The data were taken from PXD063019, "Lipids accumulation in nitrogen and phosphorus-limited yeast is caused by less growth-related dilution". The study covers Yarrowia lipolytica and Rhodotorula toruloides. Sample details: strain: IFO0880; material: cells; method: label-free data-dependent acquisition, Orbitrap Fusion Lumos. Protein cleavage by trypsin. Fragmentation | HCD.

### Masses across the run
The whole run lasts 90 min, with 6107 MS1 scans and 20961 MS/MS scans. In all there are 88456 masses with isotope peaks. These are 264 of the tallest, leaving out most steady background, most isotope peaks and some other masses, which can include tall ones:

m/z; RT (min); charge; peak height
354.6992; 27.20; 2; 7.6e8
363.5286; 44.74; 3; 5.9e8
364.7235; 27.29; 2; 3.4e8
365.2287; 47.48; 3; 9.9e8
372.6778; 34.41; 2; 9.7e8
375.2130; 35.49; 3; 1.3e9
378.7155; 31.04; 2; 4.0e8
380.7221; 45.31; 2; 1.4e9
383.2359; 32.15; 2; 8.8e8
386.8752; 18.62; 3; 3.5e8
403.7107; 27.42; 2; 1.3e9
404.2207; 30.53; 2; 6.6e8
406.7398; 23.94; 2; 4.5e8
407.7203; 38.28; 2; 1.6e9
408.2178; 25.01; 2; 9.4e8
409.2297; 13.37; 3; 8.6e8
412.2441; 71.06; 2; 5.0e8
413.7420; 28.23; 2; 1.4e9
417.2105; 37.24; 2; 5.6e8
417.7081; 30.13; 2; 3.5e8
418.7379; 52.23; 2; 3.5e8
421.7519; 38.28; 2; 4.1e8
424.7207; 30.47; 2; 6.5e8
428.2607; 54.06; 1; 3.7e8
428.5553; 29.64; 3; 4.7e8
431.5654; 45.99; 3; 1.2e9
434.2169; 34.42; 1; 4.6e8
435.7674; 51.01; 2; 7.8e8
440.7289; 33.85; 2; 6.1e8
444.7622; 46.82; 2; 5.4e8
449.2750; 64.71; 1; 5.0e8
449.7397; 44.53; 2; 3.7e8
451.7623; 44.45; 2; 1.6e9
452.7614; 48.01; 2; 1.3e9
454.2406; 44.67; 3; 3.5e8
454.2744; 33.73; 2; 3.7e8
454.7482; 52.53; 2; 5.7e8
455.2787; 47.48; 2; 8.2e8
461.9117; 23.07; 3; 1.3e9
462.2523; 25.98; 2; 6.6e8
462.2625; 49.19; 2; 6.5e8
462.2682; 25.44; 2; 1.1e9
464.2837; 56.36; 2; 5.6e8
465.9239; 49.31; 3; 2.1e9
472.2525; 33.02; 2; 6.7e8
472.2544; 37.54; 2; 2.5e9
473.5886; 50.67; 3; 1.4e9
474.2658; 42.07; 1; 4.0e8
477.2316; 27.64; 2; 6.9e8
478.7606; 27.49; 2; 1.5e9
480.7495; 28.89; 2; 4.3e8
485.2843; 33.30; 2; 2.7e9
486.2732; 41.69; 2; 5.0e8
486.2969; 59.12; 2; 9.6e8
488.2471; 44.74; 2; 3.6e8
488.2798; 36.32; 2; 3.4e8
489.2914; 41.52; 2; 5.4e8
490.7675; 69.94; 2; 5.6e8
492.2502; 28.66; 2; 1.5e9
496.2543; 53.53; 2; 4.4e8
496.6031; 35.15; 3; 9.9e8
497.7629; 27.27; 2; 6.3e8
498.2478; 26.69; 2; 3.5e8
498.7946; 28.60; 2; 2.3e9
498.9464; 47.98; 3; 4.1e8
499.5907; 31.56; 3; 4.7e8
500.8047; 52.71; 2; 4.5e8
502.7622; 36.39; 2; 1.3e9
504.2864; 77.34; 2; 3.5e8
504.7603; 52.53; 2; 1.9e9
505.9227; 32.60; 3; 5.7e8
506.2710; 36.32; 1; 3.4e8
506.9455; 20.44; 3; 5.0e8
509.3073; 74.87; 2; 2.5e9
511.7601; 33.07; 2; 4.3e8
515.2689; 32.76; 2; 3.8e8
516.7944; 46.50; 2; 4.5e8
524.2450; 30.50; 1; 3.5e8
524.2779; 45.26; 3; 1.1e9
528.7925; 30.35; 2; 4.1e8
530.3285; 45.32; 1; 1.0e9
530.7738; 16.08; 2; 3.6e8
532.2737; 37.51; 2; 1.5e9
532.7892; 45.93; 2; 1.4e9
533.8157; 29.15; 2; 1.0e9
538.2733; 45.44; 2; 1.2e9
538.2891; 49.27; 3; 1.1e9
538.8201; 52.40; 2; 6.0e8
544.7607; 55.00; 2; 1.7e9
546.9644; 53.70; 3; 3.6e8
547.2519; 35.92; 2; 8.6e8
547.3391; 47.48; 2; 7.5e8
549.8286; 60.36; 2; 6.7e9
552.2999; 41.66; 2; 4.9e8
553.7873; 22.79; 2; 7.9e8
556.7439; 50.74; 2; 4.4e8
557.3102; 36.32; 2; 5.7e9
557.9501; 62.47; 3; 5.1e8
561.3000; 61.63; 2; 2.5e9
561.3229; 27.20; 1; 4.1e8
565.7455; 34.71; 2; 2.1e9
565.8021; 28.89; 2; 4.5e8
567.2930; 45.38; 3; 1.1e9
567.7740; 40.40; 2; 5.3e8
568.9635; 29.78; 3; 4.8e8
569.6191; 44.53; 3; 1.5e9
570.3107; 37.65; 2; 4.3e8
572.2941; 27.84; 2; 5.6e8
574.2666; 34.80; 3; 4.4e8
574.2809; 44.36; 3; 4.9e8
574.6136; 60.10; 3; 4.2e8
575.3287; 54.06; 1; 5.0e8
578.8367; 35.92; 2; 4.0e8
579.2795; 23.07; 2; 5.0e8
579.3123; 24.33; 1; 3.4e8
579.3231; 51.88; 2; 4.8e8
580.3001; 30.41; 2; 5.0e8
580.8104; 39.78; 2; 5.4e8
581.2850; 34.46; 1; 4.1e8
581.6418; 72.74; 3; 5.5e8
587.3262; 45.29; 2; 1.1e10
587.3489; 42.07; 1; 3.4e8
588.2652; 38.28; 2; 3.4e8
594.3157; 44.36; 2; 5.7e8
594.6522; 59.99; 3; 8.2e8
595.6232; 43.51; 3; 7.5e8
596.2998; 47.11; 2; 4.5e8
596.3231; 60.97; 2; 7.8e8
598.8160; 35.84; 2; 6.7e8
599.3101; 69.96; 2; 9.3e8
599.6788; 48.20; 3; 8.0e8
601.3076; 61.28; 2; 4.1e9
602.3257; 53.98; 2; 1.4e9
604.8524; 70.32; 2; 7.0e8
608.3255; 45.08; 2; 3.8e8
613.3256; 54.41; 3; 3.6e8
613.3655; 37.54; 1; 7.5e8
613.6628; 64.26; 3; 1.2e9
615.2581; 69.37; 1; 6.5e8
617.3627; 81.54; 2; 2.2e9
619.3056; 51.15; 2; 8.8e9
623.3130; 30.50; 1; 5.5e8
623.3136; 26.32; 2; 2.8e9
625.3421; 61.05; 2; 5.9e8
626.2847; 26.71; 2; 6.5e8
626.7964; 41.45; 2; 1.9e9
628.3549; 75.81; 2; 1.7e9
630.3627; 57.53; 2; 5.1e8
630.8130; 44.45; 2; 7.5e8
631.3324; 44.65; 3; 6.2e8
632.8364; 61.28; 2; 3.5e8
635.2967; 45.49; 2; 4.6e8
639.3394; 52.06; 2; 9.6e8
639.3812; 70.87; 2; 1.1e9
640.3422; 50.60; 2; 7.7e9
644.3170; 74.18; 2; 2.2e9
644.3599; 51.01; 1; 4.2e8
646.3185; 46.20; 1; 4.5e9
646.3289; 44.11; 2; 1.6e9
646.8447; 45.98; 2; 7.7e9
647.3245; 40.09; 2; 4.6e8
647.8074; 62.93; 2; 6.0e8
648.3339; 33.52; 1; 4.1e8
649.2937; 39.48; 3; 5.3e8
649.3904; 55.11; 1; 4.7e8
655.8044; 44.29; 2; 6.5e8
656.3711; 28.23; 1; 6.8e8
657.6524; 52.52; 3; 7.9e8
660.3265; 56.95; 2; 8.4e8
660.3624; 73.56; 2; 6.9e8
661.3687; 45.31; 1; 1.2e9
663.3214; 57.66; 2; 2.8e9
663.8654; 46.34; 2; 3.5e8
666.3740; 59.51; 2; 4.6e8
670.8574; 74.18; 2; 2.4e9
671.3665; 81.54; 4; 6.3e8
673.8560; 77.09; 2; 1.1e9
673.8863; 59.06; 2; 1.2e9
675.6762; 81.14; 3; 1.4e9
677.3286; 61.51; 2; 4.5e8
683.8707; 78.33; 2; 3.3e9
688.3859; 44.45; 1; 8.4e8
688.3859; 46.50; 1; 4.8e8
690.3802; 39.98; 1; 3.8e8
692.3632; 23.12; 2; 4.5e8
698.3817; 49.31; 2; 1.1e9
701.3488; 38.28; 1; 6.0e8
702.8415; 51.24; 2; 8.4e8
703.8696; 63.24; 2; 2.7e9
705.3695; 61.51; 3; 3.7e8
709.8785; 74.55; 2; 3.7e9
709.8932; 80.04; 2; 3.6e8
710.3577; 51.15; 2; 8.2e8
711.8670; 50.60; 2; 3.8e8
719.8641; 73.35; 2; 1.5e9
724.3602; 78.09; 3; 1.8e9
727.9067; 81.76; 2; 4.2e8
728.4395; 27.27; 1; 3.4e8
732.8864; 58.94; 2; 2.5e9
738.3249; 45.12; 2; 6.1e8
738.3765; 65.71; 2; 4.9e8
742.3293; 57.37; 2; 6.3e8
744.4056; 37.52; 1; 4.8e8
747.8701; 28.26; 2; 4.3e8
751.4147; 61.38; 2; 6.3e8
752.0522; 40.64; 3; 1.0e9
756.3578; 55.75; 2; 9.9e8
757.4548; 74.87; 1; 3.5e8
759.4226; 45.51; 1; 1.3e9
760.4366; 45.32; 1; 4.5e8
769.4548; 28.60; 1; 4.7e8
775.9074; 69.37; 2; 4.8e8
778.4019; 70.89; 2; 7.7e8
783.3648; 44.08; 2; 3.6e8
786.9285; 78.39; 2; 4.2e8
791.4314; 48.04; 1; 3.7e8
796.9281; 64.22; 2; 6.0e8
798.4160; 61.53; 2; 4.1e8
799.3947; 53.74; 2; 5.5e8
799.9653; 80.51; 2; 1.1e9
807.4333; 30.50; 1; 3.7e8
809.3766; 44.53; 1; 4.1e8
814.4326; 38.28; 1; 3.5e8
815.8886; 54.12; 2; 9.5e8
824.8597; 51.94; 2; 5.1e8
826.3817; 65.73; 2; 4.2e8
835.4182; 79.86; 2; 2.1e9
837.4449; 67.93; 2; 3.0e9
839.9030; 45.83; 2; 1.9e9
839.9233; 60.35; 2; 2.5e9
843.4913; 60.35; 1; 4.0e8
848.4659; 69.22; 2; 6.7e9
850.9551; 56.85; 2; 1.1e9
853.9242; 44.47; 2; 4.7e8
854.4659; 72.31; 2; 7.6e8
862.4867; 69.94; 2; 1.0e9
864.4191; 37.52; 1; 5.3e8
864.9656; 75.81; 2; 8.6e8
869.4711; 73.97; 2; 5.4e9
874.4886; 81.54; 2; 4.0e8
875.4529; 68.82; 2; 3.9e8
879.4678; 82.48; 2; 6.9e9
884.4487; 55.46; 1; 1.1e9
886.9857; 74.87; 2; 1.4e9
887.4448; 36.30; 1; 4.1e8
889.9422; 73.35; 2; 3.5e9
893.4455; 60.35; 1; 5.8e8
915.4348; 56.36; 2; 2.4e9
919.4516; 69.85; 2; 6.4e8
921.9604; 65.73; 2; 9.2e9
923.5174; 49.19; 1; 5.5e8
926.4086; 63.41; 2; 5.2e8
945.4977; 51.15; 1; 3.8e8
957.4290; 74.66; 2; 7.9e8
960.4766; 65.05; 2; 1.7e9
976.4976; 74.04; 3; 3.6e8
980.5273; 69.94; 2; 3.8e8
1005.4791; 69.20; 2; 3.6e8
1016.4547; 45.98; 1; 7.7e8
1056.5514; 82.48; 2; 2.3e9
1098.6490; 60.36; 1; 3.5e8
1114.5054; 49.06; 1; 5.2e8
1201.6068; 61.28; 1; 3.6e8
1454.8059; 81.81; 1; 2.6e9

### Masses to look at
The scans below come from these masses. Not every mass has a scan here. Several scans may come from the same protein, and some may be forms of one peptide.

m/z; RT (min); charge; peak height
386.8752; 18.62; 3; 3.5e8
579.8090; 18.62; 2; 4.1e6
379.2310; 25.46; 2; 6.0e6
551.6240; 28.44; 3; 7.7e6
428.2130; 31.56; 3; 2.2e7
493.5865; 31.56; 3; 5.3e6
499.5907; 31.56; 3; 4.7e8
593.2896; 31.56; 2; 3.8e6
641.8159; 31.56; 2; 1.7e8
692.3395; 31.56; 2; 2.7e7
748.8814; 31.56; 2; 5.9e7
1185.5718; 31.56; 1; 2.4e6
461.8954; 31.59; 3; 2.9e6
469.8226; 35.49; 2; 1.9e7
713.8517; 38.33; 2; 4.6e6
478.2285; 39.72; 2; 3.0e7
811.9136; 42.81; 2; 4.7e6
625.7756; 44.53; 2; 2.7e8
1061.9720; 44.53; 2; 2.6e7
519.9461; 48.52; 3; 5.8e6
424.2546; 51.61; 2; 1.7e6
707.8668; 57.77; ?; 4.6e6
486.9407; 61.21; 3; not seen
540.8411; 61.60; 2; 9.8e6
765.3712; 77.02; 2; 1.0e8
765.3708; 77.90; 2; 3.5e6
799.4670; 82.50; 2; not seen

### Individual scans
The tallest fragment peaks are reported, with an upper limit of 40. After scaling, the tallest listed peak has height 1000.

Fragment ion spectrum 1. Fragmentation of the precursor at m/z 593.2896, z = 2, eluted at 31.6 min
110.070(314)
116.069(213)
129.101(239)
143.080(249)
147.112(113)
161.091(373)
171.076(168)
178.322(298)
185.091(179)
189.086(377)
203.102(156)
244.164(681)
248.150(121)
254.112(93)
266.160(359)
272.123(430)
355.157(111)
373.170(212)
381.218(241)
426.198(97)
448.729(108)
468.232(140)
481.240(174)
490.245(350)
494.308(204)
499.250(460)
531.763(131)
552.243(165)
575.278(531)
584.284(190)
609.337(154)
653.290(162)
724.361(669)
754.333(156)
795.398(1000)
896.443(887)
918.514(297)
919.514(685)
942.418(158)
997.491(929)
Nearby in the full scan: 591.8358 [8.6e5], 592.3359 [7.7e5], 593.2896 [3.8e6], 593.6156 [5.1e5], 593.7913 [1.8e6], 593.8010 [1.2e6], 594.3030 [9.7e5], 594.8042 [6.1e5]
Sequence: STTTADDLHPK
Match probability: 99%
What each peak is: 110.070 is H immonium | 129.101 is y1-H2O+ | 147.112 is y1+ | 161.091 is a2+ | 171.076 is b2-H2O+ | 185.091 is internal-TT-H2O | 189.086 is b2+ | 203.102 is internal-TT | 244.164 is y2+ | 272.123 is b3-H2O+ | 373.170 is b4-H2O+ | 381.218 is y3+ | 448.729 is y8++ | 490.245 is y9-H2O++ | 494.308 is y4+ | 499.250 is y9++ | 584.284 is parent-H2O++ | 609.337 is y5+ | 724.361 is y6+ | 795.398 is y7+ | 896.443 is y8+ | 942.418 is b9+ | 997.491 is y9+

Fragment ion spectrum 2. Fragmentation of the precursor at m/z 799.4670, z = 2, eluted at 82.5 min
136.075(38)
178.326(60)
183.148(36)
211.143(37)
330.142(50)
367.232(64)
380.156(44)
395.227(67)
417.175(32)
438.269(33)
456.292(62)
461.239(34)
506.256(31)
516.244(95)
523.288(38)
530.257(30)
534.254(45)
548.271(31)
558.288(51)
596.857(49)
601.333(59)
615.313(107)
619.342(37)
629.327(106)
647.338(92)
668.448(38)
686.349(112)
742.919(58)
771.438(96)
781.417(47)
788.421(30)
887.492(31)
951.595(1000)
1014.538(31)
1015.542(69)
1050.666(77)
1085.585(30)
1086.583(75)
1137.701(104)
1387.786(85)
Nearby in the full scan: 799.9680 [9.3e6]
Sequence: LPSYSVPSVIVPLAR
Match probability: 99%
What each peak is: 136.075 is Y immonium | 183.148 is a2+ | 211.143 is b2+ | 456.292 is y4+ | 461.239 is b4+ | 530.257 is b5-H2O+ | 534.254 is internal-PSYSV | 548.271 is b5+ | 619.342 is a6+ | 629.327 is b6-H2O+ | 647.338 is b6+ | 668.448 is y6+ | 742.919 is y14++ | 951.595 is y9+ | 1050.666 is y10+ | 1137.701 is y11+ | 1387.786 is y13+

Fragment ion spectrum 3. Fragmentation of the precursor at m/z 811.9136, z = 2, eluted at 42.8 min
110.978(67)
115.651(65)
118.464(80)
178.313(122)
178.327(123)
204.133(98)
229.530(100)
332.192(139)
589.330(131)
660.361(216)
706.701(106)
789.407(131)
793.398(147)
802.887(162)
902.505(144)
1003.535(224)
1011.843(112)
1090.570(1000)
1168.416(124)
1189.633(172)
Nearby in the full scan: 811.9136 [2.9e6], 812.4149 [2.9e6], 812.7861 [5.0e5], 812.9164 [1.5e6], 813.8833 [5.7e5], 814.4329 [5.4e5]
Sequence: TSGTSVSTLEAGTVGAGK
Match probability: 99%
What each peak is: 204.133 is y2+ | 332.192 is y4+ | 589.330 is y7+ | 660.361 is y8+ | 789.407 is y9+ | 902.505 is y10+ | 1003.535 is y11+ | 1090.570 is y12+ | 1189.633 is y13+

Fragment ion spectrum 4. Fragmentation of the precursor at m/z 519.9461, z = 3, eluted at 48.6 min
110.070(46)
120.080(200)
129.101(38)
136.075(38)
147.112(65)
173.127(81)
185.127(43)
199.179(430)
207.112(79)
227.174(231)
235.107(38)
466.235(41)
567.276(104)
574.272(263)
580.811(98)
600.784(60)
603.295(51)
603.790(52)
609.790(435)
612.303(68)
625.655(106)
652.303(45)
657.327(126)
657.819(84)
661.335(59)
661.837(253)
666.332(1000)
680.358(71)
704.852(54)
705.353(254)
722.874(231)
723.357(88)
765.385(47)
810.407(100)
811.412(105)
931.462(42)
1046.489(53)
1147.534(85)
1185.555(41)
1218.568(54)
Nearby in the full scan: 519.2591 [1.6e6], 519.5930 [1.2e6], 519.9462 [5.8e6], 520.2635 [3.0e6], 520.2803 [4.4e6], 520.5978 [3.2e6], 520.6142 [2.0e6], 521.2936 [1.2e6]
Sequence: ILLATDNHIGYAEK
Match probability: 99%
What each peak is: 110.070 is H immonium | 129.101 is y1-H2O+ | 136.075 is Y immonium | 147.112 is y1+ | 185.127 is internal-LA | 199.179 is a2+ | 207.112 is internal-YA-CO | 227.174 is b2+ | 235.107 is internal-YA | 466.235 is y8++ | 567.276 is y5+ | 574.272 is y10++ | 600.784 is y11-H2O++ | 609.790 is y11++ | 657.327 is y12-H2O++ | 657.819 is y12-NH3++ | 666.332 is y12++ | 680.358 is y6+ | 722.874 is y13++ | 931.462 is y8+ | 1046.489 is y9+ | 1147.534 is y10+ | 1218.568 is y11+

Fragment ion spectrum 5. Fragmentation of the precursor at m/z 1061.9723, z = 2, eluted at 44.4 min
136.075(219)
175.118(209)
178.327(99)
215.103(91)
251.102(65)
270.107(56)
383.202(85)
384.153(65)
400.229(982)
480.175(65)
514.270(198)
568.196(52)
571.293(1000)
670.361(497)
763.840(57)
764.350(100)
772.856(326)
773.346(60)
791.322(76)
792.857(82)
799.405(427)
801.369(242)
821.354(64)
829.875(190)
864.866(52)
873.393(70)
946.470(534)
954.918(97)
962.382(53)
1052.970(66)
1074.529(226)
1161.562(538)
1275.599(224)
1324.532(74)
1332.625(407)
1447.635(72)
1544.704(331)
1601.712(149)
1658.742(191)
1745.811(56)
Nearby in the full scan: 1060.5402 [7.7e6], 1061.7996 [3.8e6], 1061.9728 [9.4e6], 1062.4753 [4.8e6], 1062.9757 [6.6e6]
Sequence: VDYSGGPDGNSQFEVGNPQR
Match probability: 99%
What each peak is: 136.075 is Y immonium | 175.118 is y1+ | 215.103 is b2+ | 251.102 is internal-YS | 270.107 is internal-GPD | 383.202 is y3-NH3+ | 384.153 is internal-PDGN | 400.229 is y3+ | 514.270 is y4+ | 571.293 is y5+ | 670.361 is y6+ | 763.840 is y14-H2O++ | 764.350 is y14-NH3++ | 772.856 is y14++ | 791.322 is b8+ | 792.857 is y15-NH3++ | 799.405 is y7+ | 801.369 is y15++ | 821.354 is y16-NH3++ | 829.875 is y16++ | 864.866 is y17-NH3++ | 873.393 is y17++ | 946.470 is y8+ | 954.918 is y18++ | 962.382 is b10+ | 1052.970 is parent-H2O++ | 1074.529 is y9+ | 1161.562 is y10+ | 1275.599 is y11+ | 1324.532 is b13+ | 1332.625 is y12+ | 1447.635 is y13+ | 1544.704 is y14+ | 1601.712 is y15+ | 1658.742 is y16+

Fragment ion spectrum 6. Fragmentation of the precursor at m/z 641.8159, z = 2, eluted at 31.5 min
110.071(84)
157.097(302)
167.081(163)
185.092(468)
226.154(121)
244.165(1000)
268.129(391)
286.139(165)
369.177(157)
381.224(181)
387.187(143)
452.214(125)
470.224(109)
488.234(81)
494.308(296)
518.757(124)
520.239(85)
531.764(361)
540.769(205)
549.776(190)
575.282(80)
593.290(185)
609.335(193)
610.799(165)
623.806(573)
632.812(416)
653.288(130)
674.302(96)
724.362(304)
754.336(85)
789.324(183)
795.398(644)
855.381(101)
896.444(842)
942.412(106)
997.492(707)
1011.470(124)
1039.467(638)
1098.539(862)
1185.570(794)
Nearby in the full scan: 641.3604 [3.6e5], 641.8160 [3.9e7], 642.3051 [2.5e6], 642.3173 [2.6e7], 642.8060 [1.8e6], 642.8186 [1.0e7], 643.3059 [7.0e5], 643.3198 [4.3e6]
Against scan 1, the neutral mass is about 97.05 Da heavier. The two peak together, so the shorter may have broken off the longer in the ion source. The peaks in common include that scan's y2+, y3+, y4+, y5+, y6+, y7+, y8+ and y9+. Moved by the same mass: scan 1's b2+ to 286.139 (b3+ here), b9+ to 1039.467 (b10+ here).
Sequence: PSTTTADDLHPK
Match probability: 99%
What each peak is: 110.071 is H immonium | 157.097 is a2+ | 167.081 is b2-H2O+ | 185.092 is b2+ | 226.154 is y2-H2O+ | 244.165 is y2+ | 268.129 is b3-H2O+ | 286.139 is b3+ | 369.177 is b4-H2O+ | 381.224 is y3+ | 387.187 is b4+ | 470.224 is b5-H2O+ | 488.234 is b5+ | 494.308 is y4+ | 520.239 is b10++ | 540.769 is y10-H2O++ | 549.776 is y10++ | 593.290 is y11++ | 609.335 is y5+ | 632.812 is parent-H2O++ | 674.302 is b7+ | 724.362 is y6+ | 789.324 is b8+ | 795.398 is y7+ | 896.444 is y8+ | 997.492 is y9+ | 1011.470 is a10+ | 1039.467 is b10+ | 1098.539 is y10+ | 1185.570 is y11+

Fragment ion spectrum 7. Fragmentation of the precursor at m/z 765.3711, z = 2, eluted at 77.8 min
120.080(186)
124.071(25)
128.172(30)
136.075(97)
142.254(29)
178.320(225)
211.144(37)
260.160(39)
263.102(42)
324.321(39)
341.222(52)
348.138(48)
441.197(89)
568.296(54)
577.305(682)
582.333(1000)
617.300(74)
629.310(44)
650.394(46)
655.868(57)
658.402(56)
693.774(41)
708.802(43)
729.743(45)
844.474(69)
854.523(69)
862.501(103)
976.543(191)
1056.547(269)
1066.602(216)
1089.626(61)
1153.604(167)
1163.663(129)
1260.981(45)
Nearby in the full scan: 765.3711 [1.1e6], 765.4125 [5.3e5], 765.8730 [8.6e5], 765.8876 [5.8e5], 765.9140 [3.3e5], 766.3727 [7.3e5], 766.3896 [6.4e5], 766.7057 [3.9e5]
Sequence: FDNPPDWQEILR
Match probability: 90%
What each peak is: 120.080 is F immonium | 263.102 is b2+ | 568.296 is y9-H2O++ | 577.305 is y9++ | 844.474 is y6+ | 1056.547 is y8+ | 1153.604 is y9+
Further peaks fit a co-eluting peptide: DDPLINPQLYLTK [z=2] - 441.197 is b4+ | 862.501 is y7+ | 976.543 is y8+ | 1089.626 is y9+

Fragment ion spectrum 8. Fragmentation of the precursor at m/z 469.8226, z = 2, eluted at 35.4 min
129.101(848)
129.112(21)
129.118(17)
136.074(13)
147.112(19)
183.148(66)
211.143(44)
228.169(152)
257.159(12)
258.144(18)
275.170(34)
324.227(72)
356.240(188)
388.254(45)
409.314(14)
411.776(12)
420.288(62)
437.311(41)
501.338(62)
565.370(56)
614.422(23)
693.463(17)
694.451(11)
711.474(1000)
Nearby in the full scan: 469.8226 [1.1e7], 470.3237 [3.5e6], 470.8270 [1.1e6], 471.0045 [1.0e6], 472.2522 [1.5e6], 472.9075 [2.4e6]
Sequence: VKPILLQK
Match probability: 99%
What each peak is: 129.101 is y1-H2O+ | 147.112 is y1+ | 211.143 is b2-NH3+ | 228.169 is b2+ | 257.159 is y2-H2O+ | 258.144 is y2-NH3+ | 275.170 is y2+ | 324.227 is b6-NH3++ | 356.240 is y6++ | 388.254 is y3+ | 411.776 is y7-NH3++ | 420.288 is y7++ | 437.311 is internal-PILL | 501.338 is y4+ | 565.370 is internal-PILLQ | 614.422 is y5+ | 694.451 is y6-NH3+ | 711.474 is y6+

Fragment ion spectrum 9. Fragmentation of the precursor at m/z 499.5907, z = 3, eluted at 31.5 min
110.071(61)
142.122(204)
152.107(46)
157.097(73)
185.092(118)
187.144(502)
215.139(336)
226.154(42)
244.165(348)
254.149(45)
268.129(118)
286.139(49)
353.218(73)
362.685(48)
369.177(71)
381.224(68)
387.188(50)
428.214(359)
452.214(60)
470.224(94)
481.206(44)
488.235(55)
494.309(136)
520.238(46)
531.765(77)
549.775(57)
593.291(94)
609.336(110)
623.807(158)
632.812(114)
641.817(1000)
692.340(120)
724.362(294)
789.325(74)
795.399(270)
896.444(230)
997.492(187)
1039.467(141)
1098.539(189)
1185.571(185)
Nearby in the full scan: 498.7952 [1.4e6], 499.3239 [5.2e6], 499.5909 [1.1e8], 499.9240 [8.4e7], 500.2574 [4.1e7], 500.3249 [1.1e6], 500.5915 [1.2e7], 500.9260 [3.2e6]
Against scan 6, the neutral mass is about 214.13 Da heavier. The two peak together, so the shorter may have broken off the longer in the ion source. The peaks in common include that scan's y6+, y7+, y8+, y9+, y10+, y10++, y11+ and y11++.
Sequence: ITPSTTTADDLHPK
Match probability: 99%
What each peak is: 110.071 is H immonium | 157.097 is internal-PS-CO | 185.092 is internal-PS | 187.144 is a2+ | 215.139 is b2+ | 226.154 is y2-H2O+ | 244.165 is y2+ | 268.129 is internal-TPS-H2O | 286.139 is internal-TPS | 362.685 is y6++ | 381.224 is y3+ | 387.188 is internal-TPST | 428.214 is y12+++ | 481.206 is internal-DDLH | 488.235 is internal-PSTTT | 494.309 is y4+ | 549.775 is y10++ | 593.291 is y11++ | 609.336 is y5+ | 632.812 is y12-H2O++ | 641.817 is y12++ | 692.340 is y13++ | 724.362 is y6+ | 795.399 is y7+ | 896.444 is y8+ | 997.492 is y9+ | 1098.539 is y10+ | 1185.571 is y11+

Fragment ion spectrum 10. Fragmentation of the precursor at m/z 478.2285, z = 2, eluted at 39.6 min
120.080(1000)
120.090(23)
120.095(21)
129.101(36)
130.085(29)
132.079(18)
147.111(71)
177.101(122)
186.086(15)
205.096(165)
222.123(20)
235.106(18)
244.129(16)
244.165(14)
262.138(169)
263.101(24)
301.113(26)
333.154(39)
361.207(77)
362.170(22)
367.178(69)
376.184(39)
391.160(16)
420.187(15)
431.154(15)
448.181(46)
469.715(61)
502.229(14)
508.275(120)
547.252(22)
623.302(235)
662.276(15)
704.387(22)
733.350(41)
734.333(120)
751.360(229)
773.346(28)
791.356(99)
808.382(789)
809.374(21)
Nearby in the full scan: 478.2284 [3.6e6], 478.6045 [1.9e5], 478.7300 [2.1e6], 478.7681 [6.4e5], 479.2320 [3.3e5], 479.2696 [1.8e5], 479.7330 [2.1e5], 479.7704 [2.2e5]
Sequence: FGQDFVDK
Match probability: 99%
What each peak is: 120.080 is F immonium | 129.101 is y1-H2O+ | 130.085 is y1-NH3+ | 147.111 is y1+ | 177.101 is a2+ | 186.086 is internal-GQ | 205.096 is b2+ | 235.106 is internal-DF-CO | 244.129 is y2-H2O+ | 262.138 is y2+ | 263.101 is internal-DF | 301.113 is internal-GQD | 333.154 is b3+ | 361.207 is y3+ | 362.170 is internal-DFV | 367.178 is y6-H2O++ | 376.184 is y6++ | 391.160 is internal-QDF | 420.187 is a4+ | 431.154 is b4-NH3+ | 448.181 is b4+ | 469.715 is parent-NH3++ | 508.275 is y4+ | 623.302 is y5+ | 733.350 is y6-H2O+ | 734.333 is y6-NH3+ | 751.360 is y6+ | 791.356 is y7-NH3+ | 808.382 is y7+

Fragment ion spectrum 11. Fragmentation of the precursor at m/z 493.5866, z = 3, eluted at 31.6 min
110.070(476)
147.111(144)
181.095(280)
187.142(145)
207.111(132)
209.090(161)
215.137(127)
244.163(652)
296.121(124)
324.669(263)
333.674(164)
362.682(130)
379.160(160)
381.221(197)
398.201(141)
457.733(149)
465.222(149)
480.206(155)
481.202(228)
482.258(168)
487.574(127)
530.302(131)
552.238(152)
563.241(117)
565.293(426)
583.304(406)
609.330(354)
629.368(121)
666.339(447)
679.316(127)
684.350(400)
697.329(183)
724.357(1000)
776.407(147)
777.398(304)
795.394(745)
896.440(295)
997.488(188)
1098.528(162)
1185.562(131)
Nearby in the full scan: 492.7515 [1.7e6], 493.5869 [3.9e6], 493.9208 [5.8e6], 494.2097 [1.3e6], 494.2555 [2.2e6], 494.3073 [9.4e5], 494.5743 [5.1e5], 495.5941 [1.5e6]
Sequence: ITPS[Dehydrated]TTTADDLHPK
Match probability: 40%
Also possible: IT[Dehydrated]PSTTTADDLHPK [20%]; ITPST[Dehydrated]TTADDLHPK [15%]
These differ only in where the modification sits.
What each peak is (top candidate): 110.070 is H immonium | 147.111 is y1+ | 187.142 is a2+ | 215.137 is b2+ | 244.163 is y2+ | 362.682 is y6++ | 381.221 is y3+ | 398.201 is y7++ | 481.202 is internal-DDLH | 482.258 is b5+ | 565.293 is b6-H2O+ | 583.304 is b6+ | 609.330 is y5+ | 666.339 is b7-H2O+ | 684.350 is b7+ | 724.357 is y6+ | 795.394 is y7+ | 896.440 is y8+ | 997.488 is y9+ | 1098.528 is b11+

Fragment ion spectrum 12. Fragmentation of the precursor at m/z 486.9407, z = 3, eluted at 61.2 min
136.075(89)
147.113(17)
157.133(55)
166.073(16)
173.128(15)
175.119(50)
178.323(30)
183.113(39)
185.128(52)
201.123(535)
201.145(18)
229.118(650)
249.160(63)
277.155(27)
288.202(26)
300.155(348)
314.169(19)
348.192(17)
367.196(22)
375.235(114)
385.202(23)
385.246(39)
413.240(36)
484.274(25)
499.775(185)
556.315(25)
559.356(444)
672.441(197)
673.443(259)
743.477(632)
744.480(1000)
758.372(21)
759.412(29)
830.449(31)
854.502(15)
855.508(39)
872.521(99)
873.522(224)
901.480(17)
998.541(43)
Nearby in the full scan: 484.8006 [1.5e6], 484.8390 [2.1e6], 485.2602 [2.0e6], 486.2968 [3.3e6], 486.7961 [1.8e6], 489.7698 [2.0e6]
Sequence: YLALPAAYLAHQK
Match probability: 90%
What each peak is: 136.075 is Y immonium | 147.113 is y1+ | 249.160 is a2+ | 277.155 is b2+ | 348.192 is b3+ | 499.775 is y9++ | 556.315 is y10++ | 759.412 is y6+ | 830.449 is y7+ | 901.480 is y8+ | 998.541 is y9+
Further peaks fit a co-eluting peptide: VEALALSIR [z=2] - 175.119 is y1+ | 229.118 is b2+ | 288.202 is y2+ | 300.155 is b3+ | 375.235 is y3+ | 413.240 is b4+ | 484.274 is b5+ | 559.356 is y5+ | 672.441 is y6+ | 743.477 is y7+ | 872.521 is y8+

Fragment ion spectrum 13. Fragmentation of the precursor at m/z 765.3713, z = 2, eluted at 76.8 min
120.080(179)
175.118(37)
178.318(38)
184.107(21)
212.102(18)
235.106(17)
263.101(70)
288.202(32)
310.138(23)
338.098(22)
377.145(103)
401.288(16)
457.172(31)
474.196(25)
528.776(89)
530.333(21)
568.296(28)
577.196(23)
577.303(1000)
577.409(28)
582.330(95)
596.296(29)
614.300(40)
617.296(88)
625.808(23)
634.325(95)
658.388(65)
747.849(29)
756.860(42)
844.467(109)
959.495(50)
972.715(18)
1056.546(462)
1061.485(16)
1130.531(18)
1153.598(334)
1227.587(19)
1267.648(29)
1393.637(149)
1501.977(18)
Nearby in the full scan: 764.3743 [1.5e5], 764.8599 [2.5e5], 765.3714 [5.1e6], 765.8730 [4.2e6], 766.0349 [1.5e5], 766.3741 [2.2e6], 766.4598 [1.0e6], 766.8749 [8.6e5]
Same precursor as scan 7. Shared peaks include scan 7's b2+, y6+, y8+, y9+ and y9++.
Sequence: FDNPPDWQEILR
Match probability: 99%
What each peak is: 120.080 is F immonium | 175.118 is y1+ | 184.107 is internal-NP-CO | 212.102 is internal-NP | 235.106 is a2+ | 263.101 is b2+ | 288.202 is y2+ | 310.138 is internal-PPD | 377.145 is b3+ | 401.288 is y3+ | 457.172 is b4-NH3+ | 474.196 is b4+ | 528.776 is y8++ | 530.333 is y4+ | 568.296 is y9-H2O++ | 577.303 is y9++ | 625.808 is y10-NH3++ | 634.325 is y10++ | 658.388 is y5+ | 756.860 is parent-NH3++ | 844.467 is y6+ | 959.495 is y7+ | 1056.546 is y8+ | 1153.598 is y9+ | 1267.648 is y10+

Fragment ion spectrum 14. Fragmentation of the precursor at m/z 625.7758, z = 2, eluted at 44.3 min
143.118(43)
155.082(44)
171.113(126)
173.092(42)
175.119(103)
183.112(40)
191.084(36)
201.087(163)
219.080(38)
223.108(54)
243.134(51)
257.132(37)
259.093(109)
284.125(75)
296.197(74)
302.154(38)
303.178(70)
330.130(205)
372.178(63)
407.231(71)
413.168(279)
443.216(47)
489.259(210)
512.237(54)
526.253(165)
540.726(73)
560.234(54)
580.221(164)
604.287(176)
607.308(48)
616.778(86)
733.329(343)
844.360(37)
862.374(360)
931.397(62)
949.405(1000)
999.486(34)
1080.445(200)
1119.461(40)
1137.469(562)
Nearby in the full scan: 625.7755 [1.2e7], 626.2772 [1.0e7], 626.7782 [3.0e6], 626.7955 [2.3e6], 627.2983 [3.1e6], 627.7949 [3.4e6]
Sequence: LGMSEEDWQR
Match probability: 99%
What each peak is: 143.118 is a2+ | 171.113 is b2+ | 175.119 is y1+ | 191.084 is internal-MS-CO | 219.080 is internal-MS | 259.093 is internal-EE | 302.154 is b3+ | 303.178 is y2+ | 489.259 is y3+ | 540.726 is y8++ | 560.234 is y9-H2O++ | 604.287 is y4+ | 616.778 is parent-H2O++ | 733.329 is y5+ | 844.360 is y6-H2O+ | 862.374 is y6+ | 931.397 is y7-H2O+ | 949.405 is y7+ | 1080.445 is y8+ | 1119.461 is y9-H2O+ | 1137.469 is y9+

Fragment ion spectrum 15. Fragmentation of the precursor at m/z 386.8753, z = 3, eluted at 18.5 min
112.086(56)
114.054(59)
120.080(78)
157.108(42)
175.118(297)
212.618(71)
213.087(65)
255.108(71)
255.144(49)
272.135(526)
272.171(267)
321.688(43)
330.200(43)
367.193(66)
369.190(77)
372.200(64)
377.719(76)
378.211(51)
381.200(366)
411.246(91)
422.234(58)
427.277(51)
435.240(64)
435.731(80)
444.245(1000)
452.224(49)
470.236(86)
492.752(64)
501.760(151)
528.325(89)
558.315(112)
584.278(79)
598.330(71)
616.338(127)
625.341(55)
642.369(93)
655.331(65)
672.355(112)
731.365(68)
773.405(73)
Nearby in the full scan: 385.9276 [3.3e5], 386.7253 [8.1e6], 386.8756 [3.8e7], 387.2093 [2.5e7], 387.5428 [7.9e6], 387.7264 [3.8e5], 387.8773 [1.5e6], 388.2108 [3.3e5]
Sequence: RDPTNFRPR
Match probability: 99%
What each peak is: 112.086 is R-NH3 immonium | 120.080 is F immonium | 157.108 is y1-H2O+ | 175.118 is y1+ | 213.087 is internal-DP | 255.108 is b2-NH3+ | 255.144 is y2-NH3+ | 272.135 is b2+ | 272.171 is y2+ | 369.190 is b3+ | 381.200 is parent-NH3+++ | 411.246 is y3-NH3+ | 435.240 is y7-H2O++ | 435.731 is y7-NH3++ | 444.245 is y7++ | 452.224 is b4-H2O+ | 470.236 is b4+ | 492.752 is b8++ | 501.760 is y8++ | 558.315 is y4-NH3+ | 584.278 is b5+ | 672.355 is y5-NH3+ | 773.405 is y6-NH3+

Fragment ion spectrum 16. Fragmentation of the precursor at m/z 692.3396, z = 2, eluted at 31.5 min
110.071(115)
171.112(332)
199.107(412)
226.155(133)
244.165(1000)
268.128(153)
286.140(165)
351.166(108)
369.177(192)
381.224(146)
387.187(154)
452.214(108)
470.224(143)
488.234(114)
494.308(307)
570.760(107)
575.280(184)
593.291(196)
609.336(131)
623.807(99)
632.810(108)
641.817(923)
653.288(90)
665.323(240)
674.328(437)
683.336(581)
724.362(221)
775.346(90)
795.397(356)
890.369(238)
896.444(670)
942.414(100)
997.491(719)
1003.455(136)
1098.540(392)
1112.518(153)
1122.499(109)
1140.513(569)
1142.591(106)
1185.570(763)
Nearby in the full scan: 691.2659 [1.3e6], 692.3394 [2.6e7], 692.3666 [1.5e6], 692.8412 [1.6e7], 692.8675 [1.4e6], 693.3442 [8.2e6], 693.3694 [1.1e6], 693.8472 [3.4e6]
Against scan 6, this peptide measures about 101.05 Da heavier. The two peak together, so the shorter may have broken off the longer in the ion source. The peaks in common include that scan's y5+, y6+, y7+, y8+, y9+, y10+, y11+ and y11++. Moved by the same mass: that scan's b2+ to 286.140 (b3+ here), b3+ to 387.187 (b4+ here), b4+ to 488.234 (b5+ here), b7+ to 775.346 (b8+ here), b8+ to 890.369 (b9+ here).
Sequence: TPSTTTADDLHPK
Match probability: 99%
What each peak is: 110.071 is H immonium | 171.112 is a2+ | 199.107 is b2+ | 226.155 is y2-H2O+ | 244.165 is y2+ | 268.128 is b3-H2O+ | 286.140 is b3+ | 369.177 is b4-H2O+ | 381.224 is y3+ | 387.187 is b4+ | 470.224 is b5-H2O+ | 488.234 is b5+ | 494.308 is y4+ | 570.760 is b11++ | 593.291 is y11++ | 609.336 is y5+ | 632.810 is y12-H2O++ | 641.817 is y12++ | 683.336 is parent-H2O++ | 724.362 is y6+ | 775.346 is b8+ | 795.397 is y7+ | 890.369 is b9+ | 896.444 is y8+ | 997.491 is y9+ | 1003.455 is b10+ | 1098.540 is y10+ | 1112.518 is a11+ | 1122.499 is b11-H2O+ | 1140.513 is b11+ | 1185.570 is y11+

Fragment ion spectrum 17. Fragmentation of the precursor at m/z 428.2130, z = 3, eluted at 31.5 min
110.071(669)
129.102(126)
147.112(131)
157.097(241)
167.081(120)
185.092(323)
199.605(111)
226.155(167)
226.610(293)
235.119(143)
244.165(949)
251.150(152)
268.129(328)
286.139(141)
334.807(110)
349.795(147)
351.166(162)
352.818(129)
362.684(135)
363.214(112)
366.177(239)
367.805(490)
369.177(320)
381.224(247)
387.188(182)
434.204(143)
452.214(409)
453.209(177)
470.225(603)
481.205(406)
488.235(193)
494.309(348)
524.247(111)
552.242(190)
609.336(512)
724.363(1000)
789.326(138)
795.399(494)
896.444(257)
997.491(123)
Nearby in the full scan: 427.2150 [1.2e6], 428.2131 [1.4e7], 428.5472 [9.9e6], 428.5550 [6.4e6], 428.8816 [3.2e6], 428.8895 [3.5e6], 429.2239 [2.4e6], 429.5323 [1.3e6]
Same neutral mass as scan 6, at another charge and at about the same time. Recurring here: scan 6's y2+, y3+, y4+, y5+, y6+, y7+, y8+ and y9+.
Sequence: PSTTTADDLHPK
Match probability: 99%
What each peak is: 110.071 is H immonium | 129.102 is y1-H2O+ | 147.112 is y1+ | 157.097 is a2+ | 167.081 is b2-H2O+ | 185.092 is b2+ | 226.155 is y2-H2O+ | 235.119 is internal-HP | 244.165 is y2+ | 251.150 is internal-LH | 268.129 is b3-H2O+ | 286.139 is b3+ | 362.684 is y6++ | 363.214 is y3-H2O+ | 366.177 is internal-DLH | 369.177 is b4-H2O+ | 381.224 is y3+ | 387.188 is b4+ | 470.225 is b5-H2O+ | 481.205 is internal-DDLH | 488.235 is b5+ | 494.309 is y4+ | 609.336 is y5+ | 724.363 is y6+ | 789.326 is b8+ | 795.399 is y7+ | 896.444 is y8+ | 997.491 is y9+

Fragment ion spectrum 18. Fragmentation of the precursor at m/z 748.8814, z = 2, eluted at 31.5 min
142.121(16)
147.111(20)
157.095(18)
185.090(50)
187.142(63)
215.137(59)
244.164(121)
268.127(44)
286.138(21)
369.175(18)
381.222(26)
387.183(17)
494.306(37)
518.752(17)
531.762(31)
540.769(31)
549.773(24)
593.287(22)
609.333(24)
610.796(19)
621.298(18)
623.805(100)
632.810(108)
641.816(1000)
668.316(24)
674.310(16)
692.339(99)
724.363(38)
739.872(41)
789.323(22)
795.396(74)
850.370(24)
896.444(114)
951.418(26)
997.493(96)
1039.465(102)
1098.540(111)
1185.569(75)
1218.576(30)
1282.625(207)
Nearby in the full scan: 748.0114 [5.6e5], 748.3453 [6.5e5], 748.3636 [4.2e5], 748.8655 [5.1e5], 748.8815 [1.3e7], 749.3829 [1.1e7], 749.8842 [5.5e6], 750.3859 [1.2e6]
Same neutral mass as scan 9, in a different charge state and at about the same time. Shared peaks include scan 9's y8+, y9+, y10+, y10++, y11+, y11++, y12++ and y13++.
Sequence: ITPSTTTADDLHPK
Match probability: 99%
What each peak is: 147.111 is y1+ | 157.095 is internal-PS-CO | 185.090 is internal-PS | 187.142 is a2+ | 215.137 is b2+ | 244.164 is y2+ | 268.127 is internal-TPS-H2O | 286.138 is internal-TPS | 381.222 is y3+ | 387.183 is internal-TPST | 494.306 is y4+ | 540.769 is y10-H2O++ | 549.773 is y10++ | 593.287 is y11++ | 609.333 is y5+ | 632.810 is y12-H2O++ | 641.816 is y12++ | 692.339 is y13++ | 724.363 is y6+ | 739.872 is parent-H2O++ | 795.396 is y7+ | 896.444 is y8+ | 997.493 is y9+ | 1098.540 is y10+ | 1185.569 is y11+ | 1282.625 is y12+

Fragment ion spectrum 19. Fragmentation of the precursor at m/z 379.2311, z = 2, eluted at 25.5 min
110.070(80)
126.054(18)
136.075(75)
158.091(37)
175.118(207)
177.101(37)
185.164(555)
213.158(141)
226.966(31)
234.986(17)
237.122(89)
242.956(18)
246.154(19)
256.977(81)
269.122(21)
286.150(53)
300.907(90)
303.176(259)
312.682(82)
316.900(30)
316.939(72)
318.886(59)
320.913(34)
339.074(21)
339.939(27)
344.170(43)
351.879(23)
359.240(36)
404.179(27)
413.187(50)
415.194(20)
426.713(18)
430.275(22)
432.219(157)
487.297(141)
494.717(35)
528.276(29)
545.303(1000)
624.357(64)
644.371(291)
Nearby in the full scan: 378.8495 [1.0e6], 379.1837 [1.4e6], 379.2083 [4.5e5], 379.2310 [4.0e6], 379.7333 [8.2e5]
Sequence: LVLEAGR
Match probability: 85%
What each peak is: 158.091 is y1-NH3+ | 175.118 is y1+ | 185.164 is a2+ | 213.158 is b2+ | 286.150 is y3-NH3+ | 303.176 is y3+ | 415.194 is y4-NH3+ | 432.219 is y4+ | 528.276 is y5-NH3+ | 545.303 is y5+ | 644.371 is y6+

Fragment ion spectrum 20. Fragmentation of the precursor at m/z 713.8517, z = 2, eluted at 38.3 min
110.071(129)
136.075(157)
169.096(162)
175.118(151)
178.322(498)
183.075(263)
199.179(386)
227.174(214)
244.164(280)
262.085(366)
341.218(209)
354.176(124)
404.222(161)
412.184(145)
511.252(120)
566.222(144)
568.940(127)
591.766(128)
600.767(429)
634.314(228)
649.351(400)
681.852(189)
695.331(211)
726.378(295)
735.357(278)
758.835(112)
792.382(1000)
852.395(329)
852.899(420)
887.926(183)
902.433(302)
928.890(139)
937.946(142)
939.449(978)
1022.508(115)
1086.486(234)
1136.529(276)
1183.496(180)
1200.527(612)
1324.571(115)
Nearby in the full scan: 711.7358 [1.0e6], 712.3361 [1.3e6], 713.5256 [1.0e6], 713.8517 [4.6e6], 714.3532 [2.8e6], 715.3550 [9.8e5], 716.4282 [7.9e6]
Sequence: IINM[Oxidation]FGTTETQR
Match probability: 99%
What each peak is: 175.118 is y1+ | 199.179 is a2+ | 227.174 is b2+ | 262.085 is internal-NM[Oxidation] | 341.218 is b3+ | 404.222 is y3+ | 591.766 is y10-H2O++ | 600.767 is y10++ | 634.314 is y5+ | 681.852 is parent-CH4SO++ | 735.357 is y6+ | 792.382 is y7+ | 939.449 is y8+ | 1086.486 is y9+ | 1136.529 is y10-CH4SO+ | 1183.496 is y10-NH3+ | 1200.527 is y10+

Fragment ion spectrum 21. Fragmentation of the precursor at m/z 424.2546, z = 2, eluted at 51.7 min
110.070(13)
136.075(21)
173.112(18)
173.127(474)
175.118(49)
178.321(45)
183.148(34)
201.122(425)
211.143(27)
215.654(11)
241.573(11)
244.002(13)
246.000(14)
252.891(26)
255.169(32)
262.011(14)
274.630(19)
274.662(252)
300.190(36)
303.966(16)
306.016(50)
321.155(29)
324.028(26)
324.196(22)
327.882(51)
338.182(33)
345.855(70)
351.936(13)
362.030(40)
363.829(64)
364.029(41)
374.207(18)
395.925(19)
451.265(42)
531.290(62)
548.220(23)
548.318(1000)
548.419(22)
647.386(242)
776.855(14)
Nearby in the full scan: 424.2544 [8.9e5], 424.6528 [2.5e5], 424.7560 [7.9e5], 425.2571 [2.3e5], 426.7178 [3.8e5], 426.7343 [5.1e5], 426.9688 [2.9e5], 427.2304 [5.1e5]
Sequence: SLVPIYR
Match probability: 99%
What each peak is: 136.075 is Y immonium | 173.127 is a2+ | 175.118 is y1+ | 183.148 is internal-PI-CO | 201.122 is b2+ | 211.143 is internal-PI | 274.662 is y4++ | 300.190 is b3+ | 321.155 is y2-NH3+ | 324.196 is y5++ | 338.182 is y2+ | 374.207 is internal-PIY | 451.265 is y3+ | 531.290 is y4-NH3+ | 548.318 is y4+ | 647.386 is y5+

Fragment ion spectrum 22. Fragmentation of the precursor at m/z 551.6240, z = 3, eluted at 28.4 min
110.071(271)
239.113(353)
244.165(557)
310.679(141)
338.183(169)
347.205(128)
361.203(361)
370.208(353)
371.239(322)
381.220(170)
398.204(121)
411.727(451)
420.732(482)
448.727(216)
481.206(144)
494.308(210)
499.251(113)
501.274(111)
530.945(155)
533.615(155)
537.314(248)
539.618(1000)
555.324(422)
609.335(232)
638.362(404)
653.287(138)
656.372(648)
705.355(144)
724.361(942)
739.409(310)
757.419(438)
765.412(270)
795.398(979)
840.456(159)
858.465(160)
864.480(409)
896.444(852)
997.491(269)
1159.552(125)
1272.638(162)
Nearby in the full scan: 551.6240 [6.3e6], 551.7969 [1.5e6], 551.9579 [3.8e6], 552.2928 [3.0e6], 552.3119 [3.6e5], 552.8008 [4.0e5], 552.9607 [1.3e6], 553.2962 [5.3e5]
Relative to scan 9, this peptide measures about 156.10 Da heavier. Recurring here: scan 9's y2+, y3+, y4+, y5+, y6+, y7+, y8+ and y9+. Moved by the same mass: that scan's b2+ to 371.239 (b3+ here).
Sequence: RITPSTTTADDLHPK
Match probability: 99%
What each peak is: 110.071 is H immonium | 244.165 is y2+ | 370.208 is b7-H2O++ | 371.239 is b3+ | 381.220 is y3+ | 398.204 is y7++ | 420.732 is b8-H2O++ | 448.727 is y8++ | 481.206 is internal-DDLH | 494.308 is y4+ | 499.251 is y9++ | 537.314 is b5-H2O+ | 555.324 is b5+ | 609.335 is y5+ | 638.362 is b6-H2O+ | 656.372 is b6+ | 705.355 is b13++ | 724.361 is y6+ | 739.409 is b7-H2O+ | 757.419 is b7+ | 795.398 is y7+ | 840.456 is b8-H2O+ | 858.465 is b8+ | 896.444 is y8+ | 997.491 is y9+ | 1159.552 is b11+ | 1272.638 is b12+

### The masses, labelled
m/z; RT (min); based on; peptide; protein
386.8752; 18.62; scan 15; RDPTNFRPR; Translation initiation factor RLI1 (A0A061AVU3)
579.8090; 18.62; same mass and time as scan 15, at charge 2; RDPTNFRPR; Translation initiation factor RLI1 (A0A061AVU3)
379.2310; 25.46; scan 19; LVLEAGR; Alpha-aminoadipate reductase (A0A0K3CL97)
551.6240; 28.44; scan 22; RITPSTTTADDLHPK; RHTO0S14e00386g1_1 (A0A061BB40)
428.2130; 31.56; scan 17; PSTTTADDLHPK; RHTO0S14e00386g1_1 (A0A061BB40)
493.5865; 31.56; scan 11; ITPS[Dehydrated]TTTADDLHPK (only a guess); RHTO0S14e00386g1_1 (A0A061BB40), if the peptide is right
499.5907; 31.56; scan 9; ITPSTTTADDLHPK; RHTO0S14e00386g1_1 (A0A061BB40)
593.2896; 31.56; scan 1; STTTADDLHPK; RHTO0S14e00386g1_1 (A0A061BB40)
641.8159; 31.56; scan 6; PSTTTADDLHPK; RHTO0S14e00386g1_1 (A0A061BB40)
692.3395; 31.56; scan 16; TPSTTTADDLHPK; RHTO0S14e00386g1_1 (A0A061BB40)
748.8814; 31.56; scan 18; ITPSTTTADDLHPK; RHTO0S14e00386g1_1 (A0A061BB40)
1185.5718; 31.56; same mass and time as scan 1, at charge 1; STTTADDLHPK; RHTO0S14e00386g1_1 (A0A061BB40)
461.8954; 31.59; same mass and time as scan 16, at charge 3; TPSTTTADDLHPK; RHTO0S14e00386g1_1 (A0A061BB40)
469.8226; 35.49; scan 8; VKPILLQK; Double-strand break repair protein (A0A0K3CNF6)
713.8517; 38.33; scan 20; IINM[Oxidation]FGTTETQR; Alpha-aminoadipate reductase (A0A0K3CL97)
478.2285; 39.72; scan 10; FGQDFVDK; Double-strand break repair protein (A0A0K3CNF6)
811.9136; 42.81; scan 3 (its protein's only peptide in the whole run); TSGTSVSTLEAGTVGAGK; non-specific serine/threonine protein kinase (A0A0K3C9W8) (rests on one peptide)
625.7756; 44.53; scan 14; LGMSEEDWQR; Alpha-aminoadipate reductase (A0A0K3CL97)
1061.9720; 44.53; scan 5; VDYSGGPDGNSQFEVGNPQR; Double-strand break repair protein (A0A0K3CNF6)
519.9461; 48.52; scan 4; ILLATDNHIGYAEK; Double-strand break repair protein (A0A0K3CNF6)
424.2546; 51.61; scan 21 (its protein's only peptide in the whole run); SLVPIYR; Exocyst complex protein EXO70 (A0A0K3CBH8) (rests on one peptide)
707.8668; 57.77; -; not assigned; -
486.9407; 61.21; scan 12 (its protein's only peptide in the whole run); YLALPAAYLAHQK; MYST-type HAT domain-containing protein (A0A0K3CLX1) (rests on one peptide)
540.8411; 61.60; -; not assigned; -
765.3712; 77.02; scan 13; FDNPPDWQEILR; Translation initiation factor RLI1 (A0A061AVU3)
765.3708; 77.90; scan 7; FDNPPDWQEILR; Translation initiation factor RLI1 (A0A061AVU3)
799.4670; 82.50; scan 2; LPSYSVPSVIVPLAR; Alpha-aminoadipate reductase (A0A0K3CL97)

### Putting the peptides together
- Scans 1, 6, 9, 16, 17, 18 and 22: 5 peptides of RHTO0S14e00386g1_1 (RHTO0S_14e00386g, A0A061BB40). These scans cover residues 141-155 of its 155 residues. Scan 11 may belong here too.
- Scans 2, 14, 19 and 20: 4 peptides of Alpha-aminoadipate reductase (FGENESH: predicted gene_10.165, A0A0K3CL97). These scans cover residues 664-675, 911-925, 1170-1179 and 1282-1288 of its 1504 residues.
- Scans 4, 5, 8 and 10: 4 peptides of Double-strand break repair protein (FGENESH: predicted gene_8.427, A0A0K3CNF6). These scans cover residues 30-43, 194-201 and 406-433 of its 743 residues.
- Scans 7, 13 and 15: 2 peptides of Translation initiation factor RLI1 (RHTO0S_06e00584g, A0A061AVU3). These scans cover residues 134-145 and 570-578 of its 603 residues.